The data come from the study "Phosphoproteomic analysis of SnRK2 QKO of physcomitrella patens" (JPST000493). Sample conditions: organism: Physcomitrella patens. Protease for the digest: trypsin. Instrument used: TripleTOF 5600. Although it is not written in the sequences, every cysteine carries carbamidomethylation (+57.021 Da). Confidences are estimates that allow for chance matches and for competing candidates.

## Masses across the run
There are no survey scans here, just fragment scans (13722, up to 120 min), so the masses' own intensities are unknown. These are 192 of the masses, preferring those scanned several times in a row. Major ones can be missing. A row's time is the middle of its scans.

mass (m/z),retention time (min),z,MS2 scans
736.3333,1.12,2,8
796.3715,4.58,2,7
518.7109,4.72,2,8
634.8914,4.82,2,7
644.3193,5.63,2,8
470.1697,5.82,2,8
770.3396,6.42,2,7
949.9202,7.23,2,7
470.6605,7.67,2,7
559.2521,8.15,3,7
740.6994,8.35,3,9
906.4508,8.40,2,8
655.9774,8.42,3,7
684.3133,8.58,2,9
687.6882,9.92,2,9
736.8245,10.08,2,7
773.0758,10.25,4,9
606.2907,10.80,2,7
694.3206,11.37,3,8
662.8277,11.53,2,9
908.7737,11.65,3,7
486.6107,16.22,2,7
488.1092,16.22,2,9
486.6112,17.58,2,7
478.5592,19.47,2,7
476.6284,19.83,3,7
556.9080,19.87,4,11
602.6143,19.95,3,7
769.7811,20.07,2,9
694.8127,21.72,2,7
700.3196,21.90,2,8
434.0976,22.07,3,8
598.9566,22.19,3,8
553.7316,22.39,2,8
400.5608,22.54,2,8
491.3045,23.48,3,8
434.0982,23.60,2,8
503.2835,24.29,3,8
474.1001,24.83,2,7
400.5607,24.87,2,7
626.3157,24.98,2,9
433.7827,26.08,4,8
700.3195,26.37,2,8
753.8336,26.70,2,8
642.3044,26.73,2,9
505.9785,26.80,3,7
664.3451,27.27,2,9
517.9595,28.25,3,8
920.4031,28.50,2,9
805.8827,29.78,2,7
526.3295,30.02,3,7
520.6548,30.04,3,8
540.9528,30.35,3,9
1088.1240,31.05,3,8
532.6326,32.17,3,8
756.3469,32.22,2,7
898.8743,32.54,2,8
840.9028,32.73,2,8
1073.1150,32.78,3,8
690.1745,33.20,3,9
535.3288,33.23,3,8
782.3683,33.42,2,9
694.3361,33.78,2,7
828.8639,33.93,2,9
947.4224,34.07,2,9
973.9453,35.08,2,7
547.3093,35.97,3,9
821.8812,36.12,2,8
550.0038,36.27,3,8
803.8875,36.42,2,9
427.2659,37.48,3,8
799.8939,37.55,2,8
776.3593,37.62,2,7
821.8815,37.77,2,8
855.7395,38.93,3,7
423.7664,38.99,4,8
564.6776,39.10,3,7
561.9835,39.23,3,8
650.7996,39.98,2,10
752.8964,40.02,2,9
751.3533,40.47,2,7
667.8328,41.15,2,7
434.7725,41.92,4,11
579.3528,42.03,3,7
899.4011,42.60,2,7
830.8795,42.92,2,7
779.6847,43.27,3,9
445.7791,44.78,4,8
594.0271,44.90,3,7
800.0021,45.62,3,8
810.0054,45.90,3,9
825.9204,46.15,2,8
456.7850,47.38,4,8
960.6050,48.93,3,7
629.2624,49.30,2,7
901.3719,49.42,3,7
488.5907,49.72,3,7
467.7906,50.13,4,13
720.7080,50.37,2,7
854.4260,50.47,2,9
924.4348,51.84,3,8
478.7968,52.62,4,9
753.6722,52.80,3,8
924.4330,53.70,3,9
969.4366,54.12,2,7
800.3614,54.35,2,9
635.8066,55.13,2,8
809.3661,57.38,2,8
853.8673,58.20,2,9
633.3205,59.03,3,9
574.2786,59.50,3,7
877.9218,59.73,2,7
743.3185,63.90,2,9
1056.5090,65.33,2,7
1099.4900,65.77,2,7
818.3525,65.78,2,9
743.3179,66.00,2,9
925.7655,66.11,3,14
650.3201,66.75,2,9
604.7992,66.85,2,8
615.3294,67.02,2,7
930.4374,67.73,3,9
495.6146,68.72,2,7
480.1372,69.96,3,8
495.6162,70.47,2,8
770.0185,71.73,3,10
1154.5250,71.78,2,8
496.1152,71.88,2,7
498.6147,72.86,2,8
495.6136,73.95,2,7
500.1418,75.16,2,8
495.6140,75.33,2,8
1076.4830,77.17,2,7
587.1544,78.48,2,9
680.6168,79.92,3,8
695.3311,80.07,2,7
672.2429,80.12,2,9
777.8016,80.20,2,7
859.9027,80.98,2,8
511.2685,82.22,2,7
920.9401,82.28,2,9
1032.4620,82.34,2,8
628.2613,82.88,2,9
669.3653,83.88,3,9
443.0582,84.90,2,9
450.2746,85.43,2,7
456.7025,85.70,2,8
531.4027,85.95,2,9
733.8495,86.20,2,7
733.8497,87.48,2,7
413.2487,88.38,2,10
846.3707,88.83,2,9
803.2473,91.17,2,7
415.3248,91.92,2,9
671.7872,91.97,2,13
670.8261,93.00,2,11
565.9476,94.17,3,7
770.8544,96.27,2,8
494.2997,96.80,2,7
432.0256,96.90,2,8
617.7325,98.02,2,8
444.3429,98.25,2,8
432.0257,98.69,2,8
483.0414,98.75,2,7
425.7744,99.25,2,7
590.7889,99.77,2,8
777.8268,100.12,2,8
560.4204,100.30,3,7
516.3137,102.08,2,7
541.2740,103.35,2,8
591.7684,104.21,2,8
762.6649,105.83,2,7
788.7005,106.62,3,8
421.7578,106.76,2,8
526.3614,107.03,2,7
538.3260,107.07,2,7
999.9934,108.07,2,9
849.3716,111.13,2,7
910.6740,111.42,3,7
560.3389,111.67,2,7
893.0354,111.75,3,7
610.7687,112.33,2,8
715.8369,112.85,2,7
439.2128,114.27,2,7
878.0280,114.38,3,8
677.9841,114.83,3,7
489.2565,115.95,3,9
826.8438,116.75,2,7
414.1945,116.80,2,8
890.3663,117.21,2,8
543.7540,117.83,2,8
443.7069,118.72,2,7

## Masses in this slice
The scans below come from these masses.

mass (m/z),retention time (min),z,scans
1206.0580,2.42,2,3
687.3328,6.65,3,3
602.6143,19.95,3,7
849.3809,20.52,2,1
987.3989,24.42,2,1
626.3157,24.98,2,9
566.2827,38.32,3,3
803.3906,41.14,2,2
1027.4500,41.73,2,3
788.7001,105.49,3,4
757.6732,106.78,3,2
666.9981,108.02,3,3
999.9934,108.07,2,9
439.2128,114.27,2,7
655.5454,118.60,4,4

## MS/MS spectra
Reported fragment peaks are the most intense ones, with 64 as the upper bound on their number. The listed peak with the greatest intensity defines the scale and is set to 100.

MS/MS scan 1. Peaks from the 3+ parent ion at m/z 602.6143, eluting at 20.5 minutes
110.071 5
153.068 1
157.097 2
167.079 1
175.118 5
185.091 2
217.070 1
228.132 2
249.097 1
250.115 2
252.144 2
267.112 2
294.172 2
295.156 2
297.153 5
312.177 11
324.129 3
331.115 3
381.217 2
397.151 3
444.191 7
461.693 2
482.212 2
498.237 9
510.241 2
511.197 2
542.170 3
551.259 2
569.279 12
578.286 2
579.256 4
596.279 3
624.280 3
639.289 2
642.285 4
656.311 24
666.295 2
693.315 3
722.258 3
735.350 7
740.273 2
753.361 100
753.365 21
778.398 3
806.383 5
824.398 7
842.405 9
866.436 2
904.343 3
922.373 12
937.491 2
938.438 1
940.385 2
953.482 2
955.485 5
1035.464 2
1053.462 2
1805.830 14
Candidate sequences:
1) LNS(+79.97)M(+15.99)PTLSIPSAGEHR - probable, 95%
Interpreted peaks:
110.071,imm(H)
157.097,int. PS-28
175.118,y1
185.091,int. PS
228.132,b2
295.156,y2-17
297.153,b3-98
312.177,y2
324.129,int. GEH
444.191,b4-98
498.237,y4
542.170,b4
551.259,y5-18
569.279,y5
639.289,y6-17
642.285,b6-98
656.311,y6
722.258,b6-18
735.350,y7-18
740.273,b6
753.365,y7
842.405,b8-98
866.436,y8
922.373,b8-18
940.385,b8
953.482,y9
955.485,b9-98
1035.464,b9-18
1053.462,b9
1805.830,precursor

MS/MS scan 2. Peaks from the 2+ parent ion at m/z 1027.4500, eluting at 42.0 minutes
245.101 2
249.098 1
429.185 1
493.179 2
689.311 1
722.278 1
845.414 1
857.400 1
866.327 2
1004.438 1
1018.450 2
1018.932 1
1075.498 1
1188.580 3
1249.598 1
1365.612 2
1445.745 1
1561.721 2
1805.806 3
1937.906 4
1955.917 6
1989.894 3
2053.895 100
Candidate sequences:
1) (-17.03)-QHPM(+15.99)PVSVEAIGSSSS(+79.97)SFK - outside chance, 25%
2) (-17.03)-QHPM(+15.99)PVSVEAIGSSSSS(+79.97)FK - outside chance, 25%
3) (-17.03)-QHPM(+15.99)PVSVEAIGSS(+79.97)SSSFK - outside chance, 20%
4) (-17.03)-QHPM(+15.99)PVSVEAIGSSS(+79.97)SSFK - outside chance, 20%
The doubt is over which residue is modified.
Interpreted peaks for the first candidate:
249.098,b2
493.179,b4
689.311,b6
722.278,y6
857.400,b8-18
866.327,y8
1004.438,b9
1018.450,precursor-18^2
1018.932,precursor-17^2
1075.498,b10
1188.580,b11
1365.612,y13
1561.721,y15
1805.806,y17
2053.895,precursor

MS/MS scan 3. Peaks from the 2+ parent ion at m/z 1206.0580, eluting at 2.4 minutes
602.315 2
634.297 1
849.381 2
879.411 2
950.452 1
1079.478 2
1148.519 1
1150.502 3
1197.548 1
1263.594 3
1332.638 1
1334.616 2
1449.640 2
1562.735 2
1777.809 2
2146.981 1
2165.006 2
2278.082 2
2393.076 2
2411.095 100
Candidate sequences: no reliable match

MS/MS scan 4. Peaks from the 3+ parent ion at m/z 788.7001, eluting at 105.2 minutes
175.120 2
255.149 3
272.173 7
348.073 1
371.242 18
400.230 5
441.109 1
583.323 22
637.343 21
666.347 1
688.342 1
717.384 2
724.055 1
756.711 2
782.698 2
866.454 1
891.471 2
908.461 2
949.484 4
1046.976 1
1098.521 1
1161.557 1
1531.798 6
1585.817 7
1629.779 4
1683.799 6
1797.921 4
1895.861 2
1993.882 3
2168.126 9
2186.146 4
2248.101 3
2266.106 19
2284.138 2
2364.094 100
Candidate sequences:
1) VGSRPGT(+79.97)PGGVSSRPQT(+79.97)PDVPR - favoured, 65%
2) VGSRPGTPGGVS(+79.97)SRPQT(+79.97)PDVPR - outside chance, 10%
3) VGSRPGTPGGVSS(+79.97)RPQT(+79.97)PDVPR - outside chance, 10%
4) something else - outside chance, 15%
The doubt is over which residue is modified.
Interpreted peaks for the first candidate:
175.120,y1
255.149,y2-17
272.173,y2
371.242,y3
400.230,b4
583.323,y5
637.343,b7-98
782.698,precursor-18^3
891.471,y8-98
1046.976,b20^2
1531.798,y15-98
1629.779,y15
1683.799,b17-98
2364.094,precursor

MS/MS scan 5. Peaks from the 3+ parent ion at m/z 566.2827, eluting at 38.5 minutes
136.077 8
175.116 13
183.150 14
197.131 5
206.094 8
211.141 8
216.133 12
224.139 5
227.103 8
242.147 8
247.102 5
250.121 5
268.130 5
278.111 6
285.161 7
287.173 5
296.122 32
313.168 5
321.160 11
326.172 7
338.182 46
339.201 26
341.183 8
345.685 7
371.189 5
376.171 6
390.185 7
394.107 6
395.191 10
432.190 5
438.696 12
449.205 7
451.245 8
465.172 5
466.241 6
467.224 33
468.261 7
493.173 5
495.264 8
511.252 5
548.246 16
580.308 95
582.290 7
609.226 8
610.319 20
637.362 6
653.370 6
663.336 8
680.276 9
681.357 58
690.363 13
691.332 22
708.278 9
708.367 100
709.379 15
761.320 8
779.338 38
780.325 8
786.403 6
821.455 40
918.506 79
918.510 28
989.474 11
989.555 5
Candidate sequences:
1) SKS(+79.97)PEVAPLQLEYR - probable, 95%
Interpreted peaks:
136.077,imm(Y)
175.116,y1
216.133,b2
227.103,int. PE
285.161,b3-98
321.160,y2-17
326.172,int. PEV
338.182,y2
339.201,int. PLQ
341.183,b7-98^2
345.685,y5-18^2
371.189,int. QLE
438.696,b8^2
451.245,y7-17^2
467.224,y3
511.252,b5-98
580.308,y4
609.226,b5
610.319,b6-98
681.357,b7-98
690.363,y5-18
691.332,y5-17
708.367,y5
761.320,b7-18
779.338,b7
821.455,y6
918.506,y7
989.474,b9
989.555,y8

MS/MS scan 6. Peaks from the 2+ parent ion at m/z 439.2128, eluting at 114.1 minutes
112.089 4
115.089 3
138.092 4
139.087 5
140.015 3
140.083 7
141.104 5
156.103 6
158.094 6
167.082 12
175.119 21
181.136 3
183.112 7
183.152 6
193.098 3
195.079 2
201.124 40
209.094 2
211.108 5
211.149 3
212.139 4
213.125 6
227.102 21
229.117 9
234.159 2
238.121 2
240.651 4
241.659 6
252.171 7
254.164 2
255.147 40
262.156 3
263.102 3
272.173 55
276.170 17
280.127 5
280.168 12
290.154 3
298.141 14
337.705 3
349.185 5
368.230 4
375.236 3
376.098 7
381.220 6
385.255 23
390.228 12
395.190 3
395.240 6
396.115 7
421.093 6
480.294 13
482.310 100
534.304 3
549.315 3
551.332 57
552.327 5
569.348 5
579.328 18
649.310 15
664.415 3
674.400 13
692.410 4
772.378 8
Candidate sequences:
1) DLS(+79.97)PLPR - secure, 99%
Interpreted peaks:
112.089,imm(R-17)
158.094,y1-17
175.119,y1
201.124,a2
211.108,b2-18
229.117,b2
241.659,y4^2
254.164,y2-18
255.147,y2-17
272.173,y2
276.170,y5-98^2
298.141,b3-98
368.230,y3-17
385.255,y3
390.228,precursor-98^2
395.190,b4-98
396.115,b3
482.310,y4
551.332,y5-98
649.310,y5
664.415,y6-98

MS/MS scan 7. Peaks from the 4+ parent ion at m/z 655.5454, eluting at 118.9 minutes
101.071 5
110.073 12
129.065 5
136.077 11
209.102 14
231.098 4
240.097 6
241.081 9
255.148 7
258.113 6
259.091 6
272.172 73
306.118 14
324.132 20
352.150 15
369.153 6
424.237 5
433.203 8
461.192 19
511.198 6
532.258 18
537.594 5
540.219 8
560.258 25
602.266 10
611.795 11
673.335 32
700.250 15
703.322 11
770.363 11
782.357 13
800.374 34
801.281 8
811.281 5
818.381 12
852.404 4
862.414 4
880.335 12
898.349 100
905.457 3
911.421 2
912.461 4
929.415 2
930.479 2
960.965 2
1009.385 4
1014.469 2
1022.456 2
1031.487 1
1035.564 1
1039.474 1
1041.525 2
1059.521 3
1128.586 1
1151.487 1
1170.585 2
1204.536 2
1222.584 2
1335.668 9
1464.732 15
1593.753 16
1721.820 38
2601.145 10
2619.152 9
Candidate sequences:
1) HADHVLKEEYLEEQPTCST(+79.97)PR - probable, 85%
2) HADHVLKEEYLEEQPTCS(+79.97)TPR - outside chance, 15%
The doubt is over which residue is modified.
Interpreted peaks for the first candidate:
101.071,imm(Q)
110.073,imm(H)
136.077,imm(Y)
209.102,b2
231.098,b4^2
241.081,int. EE-18
255.148,y2-17
259.091,int. EE
272.172,y2
306.118,b3-18
324.132,b3
461.192,b4
532.258,a5
540.219,y4
560.258,b5
602.266,y5-98
611.795,b10^2
673.335,b6
700.250,y5
703.322,y6-98
800.374,y7-98
852.404,b14-18^2
880.335,y7-18
898.349,y7
912.461,b8-18
930.479,b8
1009.385,y8-17
1041.525,b9-18
1059.521,b9
1222.584,b10
1335.668,b11
1593.753,b13
1721.820,b14
2619.152,precursor

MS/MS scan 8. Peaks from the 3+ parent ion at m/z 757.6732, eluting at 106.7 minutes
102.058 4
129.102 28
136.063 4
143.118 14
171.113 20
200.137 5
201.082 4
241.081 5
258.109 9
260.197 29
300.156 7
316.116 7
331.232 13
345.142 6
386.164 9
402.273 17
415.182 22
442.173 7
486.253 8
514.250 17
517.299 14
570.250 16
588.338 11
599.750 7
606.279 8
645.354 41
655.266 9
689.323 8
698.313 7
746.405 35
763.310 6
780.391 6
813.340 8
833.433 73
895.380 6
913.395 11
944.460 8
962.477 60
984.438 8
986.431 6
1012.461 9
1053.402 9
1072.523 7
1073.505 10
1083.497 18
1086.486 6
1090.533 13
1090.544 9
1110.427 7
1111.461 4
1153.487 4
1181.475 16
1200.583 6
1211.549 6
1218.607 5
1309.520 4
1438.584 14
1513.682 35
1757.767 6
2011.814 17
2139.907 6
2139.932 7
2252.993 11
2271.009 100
Candidate sequences:
1) VAEDVKS(+79.97)EDGAQESTGADAAKI - secure, 99%
Interpreted peaks:
143.118,a2
171.113,b2
258.109,int. QE
260.197,y2
300.156,b3
316.116,int. AED
331.232,y3
345.142,int. QES
386.164,int. GAQE
402.273,y4
415.182,b4
486.253,a5
514.250,b5
517.299,y5
588.338,y6
606.279,b12-98^2
645.354,y7
655.266,b12^2
746.405,y8
763.310,b14^2
833.433,y9
944.460,y10-18
962.477,y10
986.431,y19^2
1012.461,b10-98
1053.402,b9
1072.523,y11-18
1073.505,y11-17
1083.497,b11-98
1086.486,y21^2
1090.533,y11
1110.427,b10
1181.475,b11
1200.583,y13-18
1211.549,b12-98
1218.607,y13
1309.520,b12
1438.584,b13
1757.767,y17
2011.814,b20
2139.907,b21
2271.009,precursor

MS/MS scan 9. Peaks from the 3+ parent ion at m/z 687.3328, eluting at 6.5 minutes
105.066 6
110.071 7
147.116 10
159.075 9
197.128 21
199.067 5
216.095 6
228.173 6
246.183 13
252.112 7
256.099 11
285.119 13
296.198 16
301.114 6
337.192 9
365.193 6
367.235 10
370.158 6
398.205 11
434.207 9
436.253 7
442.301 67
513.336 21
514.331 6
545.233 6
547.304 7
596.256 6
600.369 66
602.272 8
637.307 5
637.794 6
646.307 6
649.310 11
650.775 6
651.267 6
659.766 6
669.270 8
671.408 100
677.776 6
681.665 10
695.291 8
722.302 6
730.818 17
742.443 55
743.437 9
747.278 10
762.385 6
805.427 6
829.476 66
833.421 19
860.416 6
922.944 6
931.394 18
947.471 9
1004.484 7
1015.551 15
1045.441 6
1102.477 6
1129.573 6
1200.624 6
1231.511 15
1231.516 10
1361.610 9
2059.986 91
Candidate sequences:
1) SQS(+79.97)LNHLANGESAASAPVVK - secure, 98%
Interpreted peaks:
110.071,imm(H)
159.075,int. SA
197.128,int. PV
216.095,b2
246.183,y2
285.119,b3-98
296.198,int. PVV
301.114,int. NGE
365.193,int. LNH
367.235,int. APVV
398.205,b4-98
442.301,y4
513.336,y5
600.369,y6
646.307,b13-98^2
649.310,b6-98
650.775,b12-18^2
651.267,b12-17^2
659.766,b12^2
671.408,y7
681.665,precursor-17^3
695.291,b13^2
722.302,b14-17^2
730.818,b14^2
742.443,y8
747.278,b6
762.385,b7-98
829.476,y9
833.421,b8-98
922.944,y18^2
931.394,b8
947.471,b9-98
1004.484,b10-98
1015.551,y11
1045.441,b9
1102.477,b10
1129.573,y12
1200.624,y13
1231.511,b11

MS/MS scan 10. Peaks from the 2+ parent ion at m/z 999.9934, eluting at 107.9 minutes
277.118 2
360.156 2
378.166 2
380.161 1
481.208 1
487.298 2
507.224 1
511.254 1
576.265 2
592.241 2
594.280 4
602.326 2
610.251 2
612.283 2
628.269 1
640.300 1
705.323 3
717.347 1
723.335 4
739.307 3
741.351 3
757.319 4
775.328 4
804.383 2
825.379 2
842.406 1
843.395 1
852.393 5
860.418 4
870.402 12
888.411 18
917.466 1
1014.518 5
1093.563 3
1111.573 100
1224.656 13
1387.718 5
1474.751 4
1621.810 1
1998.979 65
Candidate sequences:
1) FETFSYLPPLSDDQIAR - secure, 99%
Interpreted peaks:
277.118,b2
360.156,b3-18
378.166,b3
487.298,y4
507.224,b4-18
511.254,int. FSYL
602.326,y5
717.347,y6
757.319,b6-18
775.328,b6
804.383,y7
860.418,a7
870.402,b7-18
888.411,b7
917.466,y8
1014.518,y9
1093.563,y10-18
1111.573,y10
1224.656,y11
1387.718,y12
1474.751,y13
1621.810,y14
1998.979,precursor

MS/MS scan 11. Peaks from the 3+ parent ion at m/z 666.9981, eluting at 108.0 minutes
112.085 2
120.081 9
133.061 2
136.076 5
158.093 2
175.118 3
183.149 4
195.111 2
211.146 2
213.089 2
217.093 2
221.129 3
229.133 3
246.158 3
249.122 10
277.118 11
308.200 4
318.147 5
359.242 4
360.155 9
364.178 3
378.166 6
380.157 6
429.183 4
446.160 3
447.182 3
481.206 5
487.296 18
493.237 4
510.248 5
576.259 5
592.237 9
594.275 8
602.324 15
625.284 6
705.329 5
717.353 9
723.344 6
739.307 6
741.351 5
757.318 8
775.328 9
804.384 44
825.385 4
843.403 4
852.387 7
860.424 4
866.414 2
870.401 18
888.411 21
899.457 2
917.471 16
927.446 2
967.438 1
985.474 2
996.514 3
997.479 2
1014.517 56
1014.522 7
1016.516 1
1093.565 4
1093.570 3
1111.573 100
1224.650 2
Same neutral mass as scan 10, at another charge and at about the same time. Shared peaks include scan 10's y4, y5, y6, y7, y8, y9, y10 and y11.
Candidate sequences:
1) FETFSYLPPLSDDQIAR - secure, 99%
Interpreted peaks:
120.081,imm(F)
136.076,imm(Y)
158.093,y1-17
175.118,y1
183.149,int. LP-28
195.111,int. PP
211.146,int. LP
229.133,y2-17
246.158,y2
249.122,a2
277.118,b2
359.242,y3
360.155,b3-18
378.166,b3
487.296,y4
602.324,y5
625.284,int. PPLSDD
717.353,y6
757.318,b6-18
775.328,b6
804.384,y7
860.424,a7
870.401,b7-18
888.411,b7
899.457,y8-18
917.471,y8
985.474,b8
996.514,y9-18
997.479,y9-17
1014.522,y9
1093.565,y10-18
1111.573,y10
1224.650,y11

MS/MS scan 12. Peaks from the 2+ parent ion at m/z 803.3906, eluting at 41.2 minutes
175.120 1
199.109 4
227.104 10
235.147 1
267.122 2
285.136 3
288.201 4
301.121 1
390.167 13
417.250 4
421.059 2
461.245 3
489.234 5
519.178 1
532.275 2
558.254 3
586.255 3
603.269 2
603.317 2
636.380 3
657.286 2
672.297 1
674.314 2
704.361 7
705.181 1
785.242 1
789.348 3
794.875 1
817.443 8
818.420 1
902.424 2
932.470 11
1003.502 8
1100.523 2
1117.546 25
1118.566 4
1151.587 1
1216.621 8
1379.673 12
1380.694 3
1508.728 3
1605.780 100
Candidate sequences:
1) AHS(+79.97)LGSRLSEAELR - uncertain, 45%
2) AHSLGS(+79.97)RLSEAELR - uncertain, 40%
The doubt is over which residue is modified.
Interpreted peaks for the first candidate:
175.120,y1
288.201,y2
417.250,y3
586.255,b11-18^2
704.361,y6
789.348,b7
794.875,precursor-17^2
817.443,y7
902.424,b8
1379.673,y12-18
1605.780,precursor

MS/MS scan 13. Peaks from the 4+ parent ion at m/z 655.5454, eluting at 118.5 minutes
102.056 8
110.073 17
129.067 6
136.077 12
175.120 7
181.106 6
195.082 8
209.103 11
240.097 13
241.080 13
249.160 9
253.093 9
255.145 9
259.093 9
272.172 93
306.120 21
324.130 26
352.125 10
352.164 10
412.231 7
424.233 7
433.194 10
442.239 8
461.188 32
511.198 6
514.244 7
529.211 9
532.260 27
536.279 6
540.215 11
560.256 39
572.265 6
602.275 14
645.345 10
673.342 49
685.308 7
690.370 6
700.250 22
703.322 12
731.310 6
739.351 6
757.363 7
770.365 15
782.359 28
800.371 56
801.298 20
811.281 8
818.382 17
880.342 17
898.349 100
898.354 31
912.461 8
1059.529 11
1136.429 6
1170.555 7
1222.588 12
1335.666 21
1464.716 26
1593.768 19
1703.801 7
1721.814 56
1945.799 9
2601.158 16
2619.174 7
Same precursor as scan 7 and at about the same time. The peaks in common include that scan's b10, b11, b13, b14, y2, y4, y5 and y7.
Candidate sequences:
1) HADHVLKEEYLEEQPTCST(+79.97)PR - favoured, 80%
2) HADHVLKEEYLEEQPTCS(+79.97)TPR - outside chance, 15%
The doubt is over which residue is modified.
Interpreted peaks for the first candidate:
102.056,imm(E)
110.073,imm(H)
136.077,imm(Y)
175.120,y1
181.106,a2
209.103,b2
253.093,int. DH
255.145,y2-17
259.093,int. EE
272.172,y2
306.120,b3-18
324.130,b3
352.164,y6-98^2
433.194,a4
442.239,y4-98
461.188,b4
532.260,a5
540.215,y4
560.256,b5
602.275,y5-98
645.345,a6
673.342,b6
700.250,y5
703.322,y6-98
800.371,y7-98
801.298,y6
880.342,y7-18
898.349,y7
912.461,b8-18
1059.529,b9
1222.588,b10
1335.666,b11
1464.716,b12
1593.768,b13
1703.801,b14-18
1721.814,b14

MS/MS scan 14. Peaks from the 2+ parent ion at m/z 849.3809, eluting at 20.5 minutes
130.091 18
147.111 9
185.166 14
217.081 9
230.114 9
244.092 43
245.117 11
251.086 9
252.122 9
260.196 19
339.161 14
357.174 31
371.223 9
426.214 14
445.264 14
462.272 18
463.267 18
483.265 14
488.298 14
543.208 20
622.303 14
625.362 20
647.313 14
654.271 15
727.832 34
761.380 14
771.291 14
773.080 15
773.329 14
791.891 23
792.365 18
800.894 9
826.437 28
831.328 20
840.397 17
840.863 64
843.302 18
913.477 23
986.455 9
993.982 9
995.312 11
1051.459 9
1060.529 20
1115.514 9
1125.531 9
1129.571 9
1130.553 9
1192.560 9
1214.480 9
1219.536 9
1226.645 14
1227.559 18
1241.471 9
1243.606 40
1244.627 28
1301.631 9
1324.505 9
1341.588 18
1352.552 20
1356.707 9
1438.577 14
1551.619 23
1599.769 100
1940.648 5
Candidate sequences:
1) NELNS(+79.97)FSSNHEVLK - secure, 99%
Interpreted peaks:
147.111,y1
244.092,b2
260.196,y2
339.161,b3-18
357.174,b3
488.298,y4
622.303,y11-98^2
625.362,y5
727.832,y12^2
792.365,y13^2
826.437,y7
840.863,precursor-17^2
913.477,y8
1060.529,y9
1129.571,y10-98
1227.559,y10
1243.606,y11-98
1341.588,y11
1356.707,y12-98
1438.577,b12
1551.619,b13

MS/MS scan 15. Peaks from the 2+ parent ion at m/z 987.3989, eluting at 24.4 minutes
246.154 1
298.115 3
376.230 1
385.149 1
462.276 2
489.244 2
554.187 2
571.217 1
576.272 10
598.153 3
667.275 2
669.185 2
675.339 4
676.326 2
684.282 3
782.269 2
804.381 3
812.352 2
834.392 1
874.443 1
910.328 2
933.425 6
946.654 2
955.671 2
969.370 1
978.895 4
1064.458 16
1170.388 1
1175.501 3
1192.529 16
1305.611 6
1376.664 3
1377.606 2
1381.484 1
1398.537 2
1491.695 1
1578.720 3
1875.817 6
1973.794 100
Candidate sequences:
1) NNS(+79.97)SDALQMEEVSNEAR - probable, 85%
2) NNSS(+79.97)DALQMEEVSNEAR - outside chance, 10%
The doubt is over which residue is modified.
Interpreted peaks for the first candidate:
246.154,y2
298.115,b3-98
385.149,b4-98
489.244,y4
571.217,b6-98
576.272,y5
598.153,b5
669.185,b6
675.339,y6
684.282,b7-98
782.269,b7
804.381,y7
812.352,b8-98
910.328,b8
933.425,y8
978.895,precursor-17^2
1064.458,y9
1175.501,y10-17
1192.529,y10
1305.611,y11
1376.664,y12
1381.484,b12-17
1398.537,b12
1491.695,y13
1578.720,y14
1973.794,precursor

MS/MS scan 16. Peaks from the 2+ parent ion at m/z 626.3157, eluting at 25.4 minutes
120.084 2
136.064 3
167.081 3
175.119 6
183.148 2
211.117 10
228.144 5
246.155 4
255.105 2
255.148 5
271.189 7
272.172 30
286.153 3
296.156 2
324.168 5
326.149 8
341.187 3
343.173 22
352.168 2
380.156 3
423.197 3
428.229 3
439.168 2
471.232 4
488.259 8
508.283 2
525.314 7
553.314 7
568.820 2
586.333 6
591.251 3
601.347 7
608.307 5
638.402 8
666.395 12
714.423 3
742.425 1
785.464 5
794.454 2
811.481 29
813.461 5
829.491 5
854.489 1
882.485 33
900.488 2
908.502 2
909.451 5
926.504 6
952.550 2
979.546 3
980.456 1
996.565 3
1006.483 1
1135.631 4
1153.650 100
Candidate sequences:
1) ARDPILFS(+79.97)PR - secure, 99%
Interpreted peaks:
120.084,imm(F)
175.119,y1
211.117,b2-17
228.144,b2
255.148,y2-17
272.172,y2
326.149,b3-17
341.187,y3-98
343.173,b3
423.197,b4-17
439.168,y3
488.259,y4-98
525.314,a5
553.314,b5
601.347,y5-98
638.402,a6
666.395,b6
714.423,y6-98
785.464,a7
811.481,y7-98
813.461,b7
882.485,b8-98
909.451,y7
926.504,y8-98
979.546,b9-98
980.456,b8
1006.483,y8-18

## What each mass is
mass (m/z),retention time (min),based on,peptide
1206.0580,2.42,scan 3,no label
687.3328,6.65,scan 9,SQS(+79.97)LNHLANGESAASAPVVK
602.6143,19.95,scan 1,LNS(+79.97)M(+15.99)PTLSIPSAGEHR
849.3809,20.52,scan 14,NELNS(+79.97)FSSNHEVLK
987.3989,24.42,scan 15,NNS(+79.97)SDALQMEEVSNEAR (site uncertain)
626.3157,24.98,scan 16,ARDPILFS(+79.97)PR
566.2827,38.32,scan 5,SKS(+79.97)PEVAPLQLEYR
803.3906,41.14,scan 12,AHS(+79.97)LGSRLSEAELR (site uncertain)
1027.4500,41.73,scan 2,(-17.03)-QHPM(+15.99)PVSVEAIGSSSS(+79.97)SFK (site uncertain)
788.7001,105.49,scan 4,VGSRPGT(+79.97)PGGVSSRPQT(+79.97)PDVPR (site uncertain)
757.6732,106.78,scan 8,VAEDVKS(+79.97)EDGAQESTGADAAKI
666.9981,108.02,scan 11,FETFSYLPPLSDDQIAR
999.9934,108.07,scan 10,FETFSYLPPLSDDQIAR
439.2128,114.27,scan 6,DLS(+79.97)PLPR
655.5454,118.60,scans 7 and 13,HADHVLKEEYLEEQPTCST(+79.97)PR (site uncertain)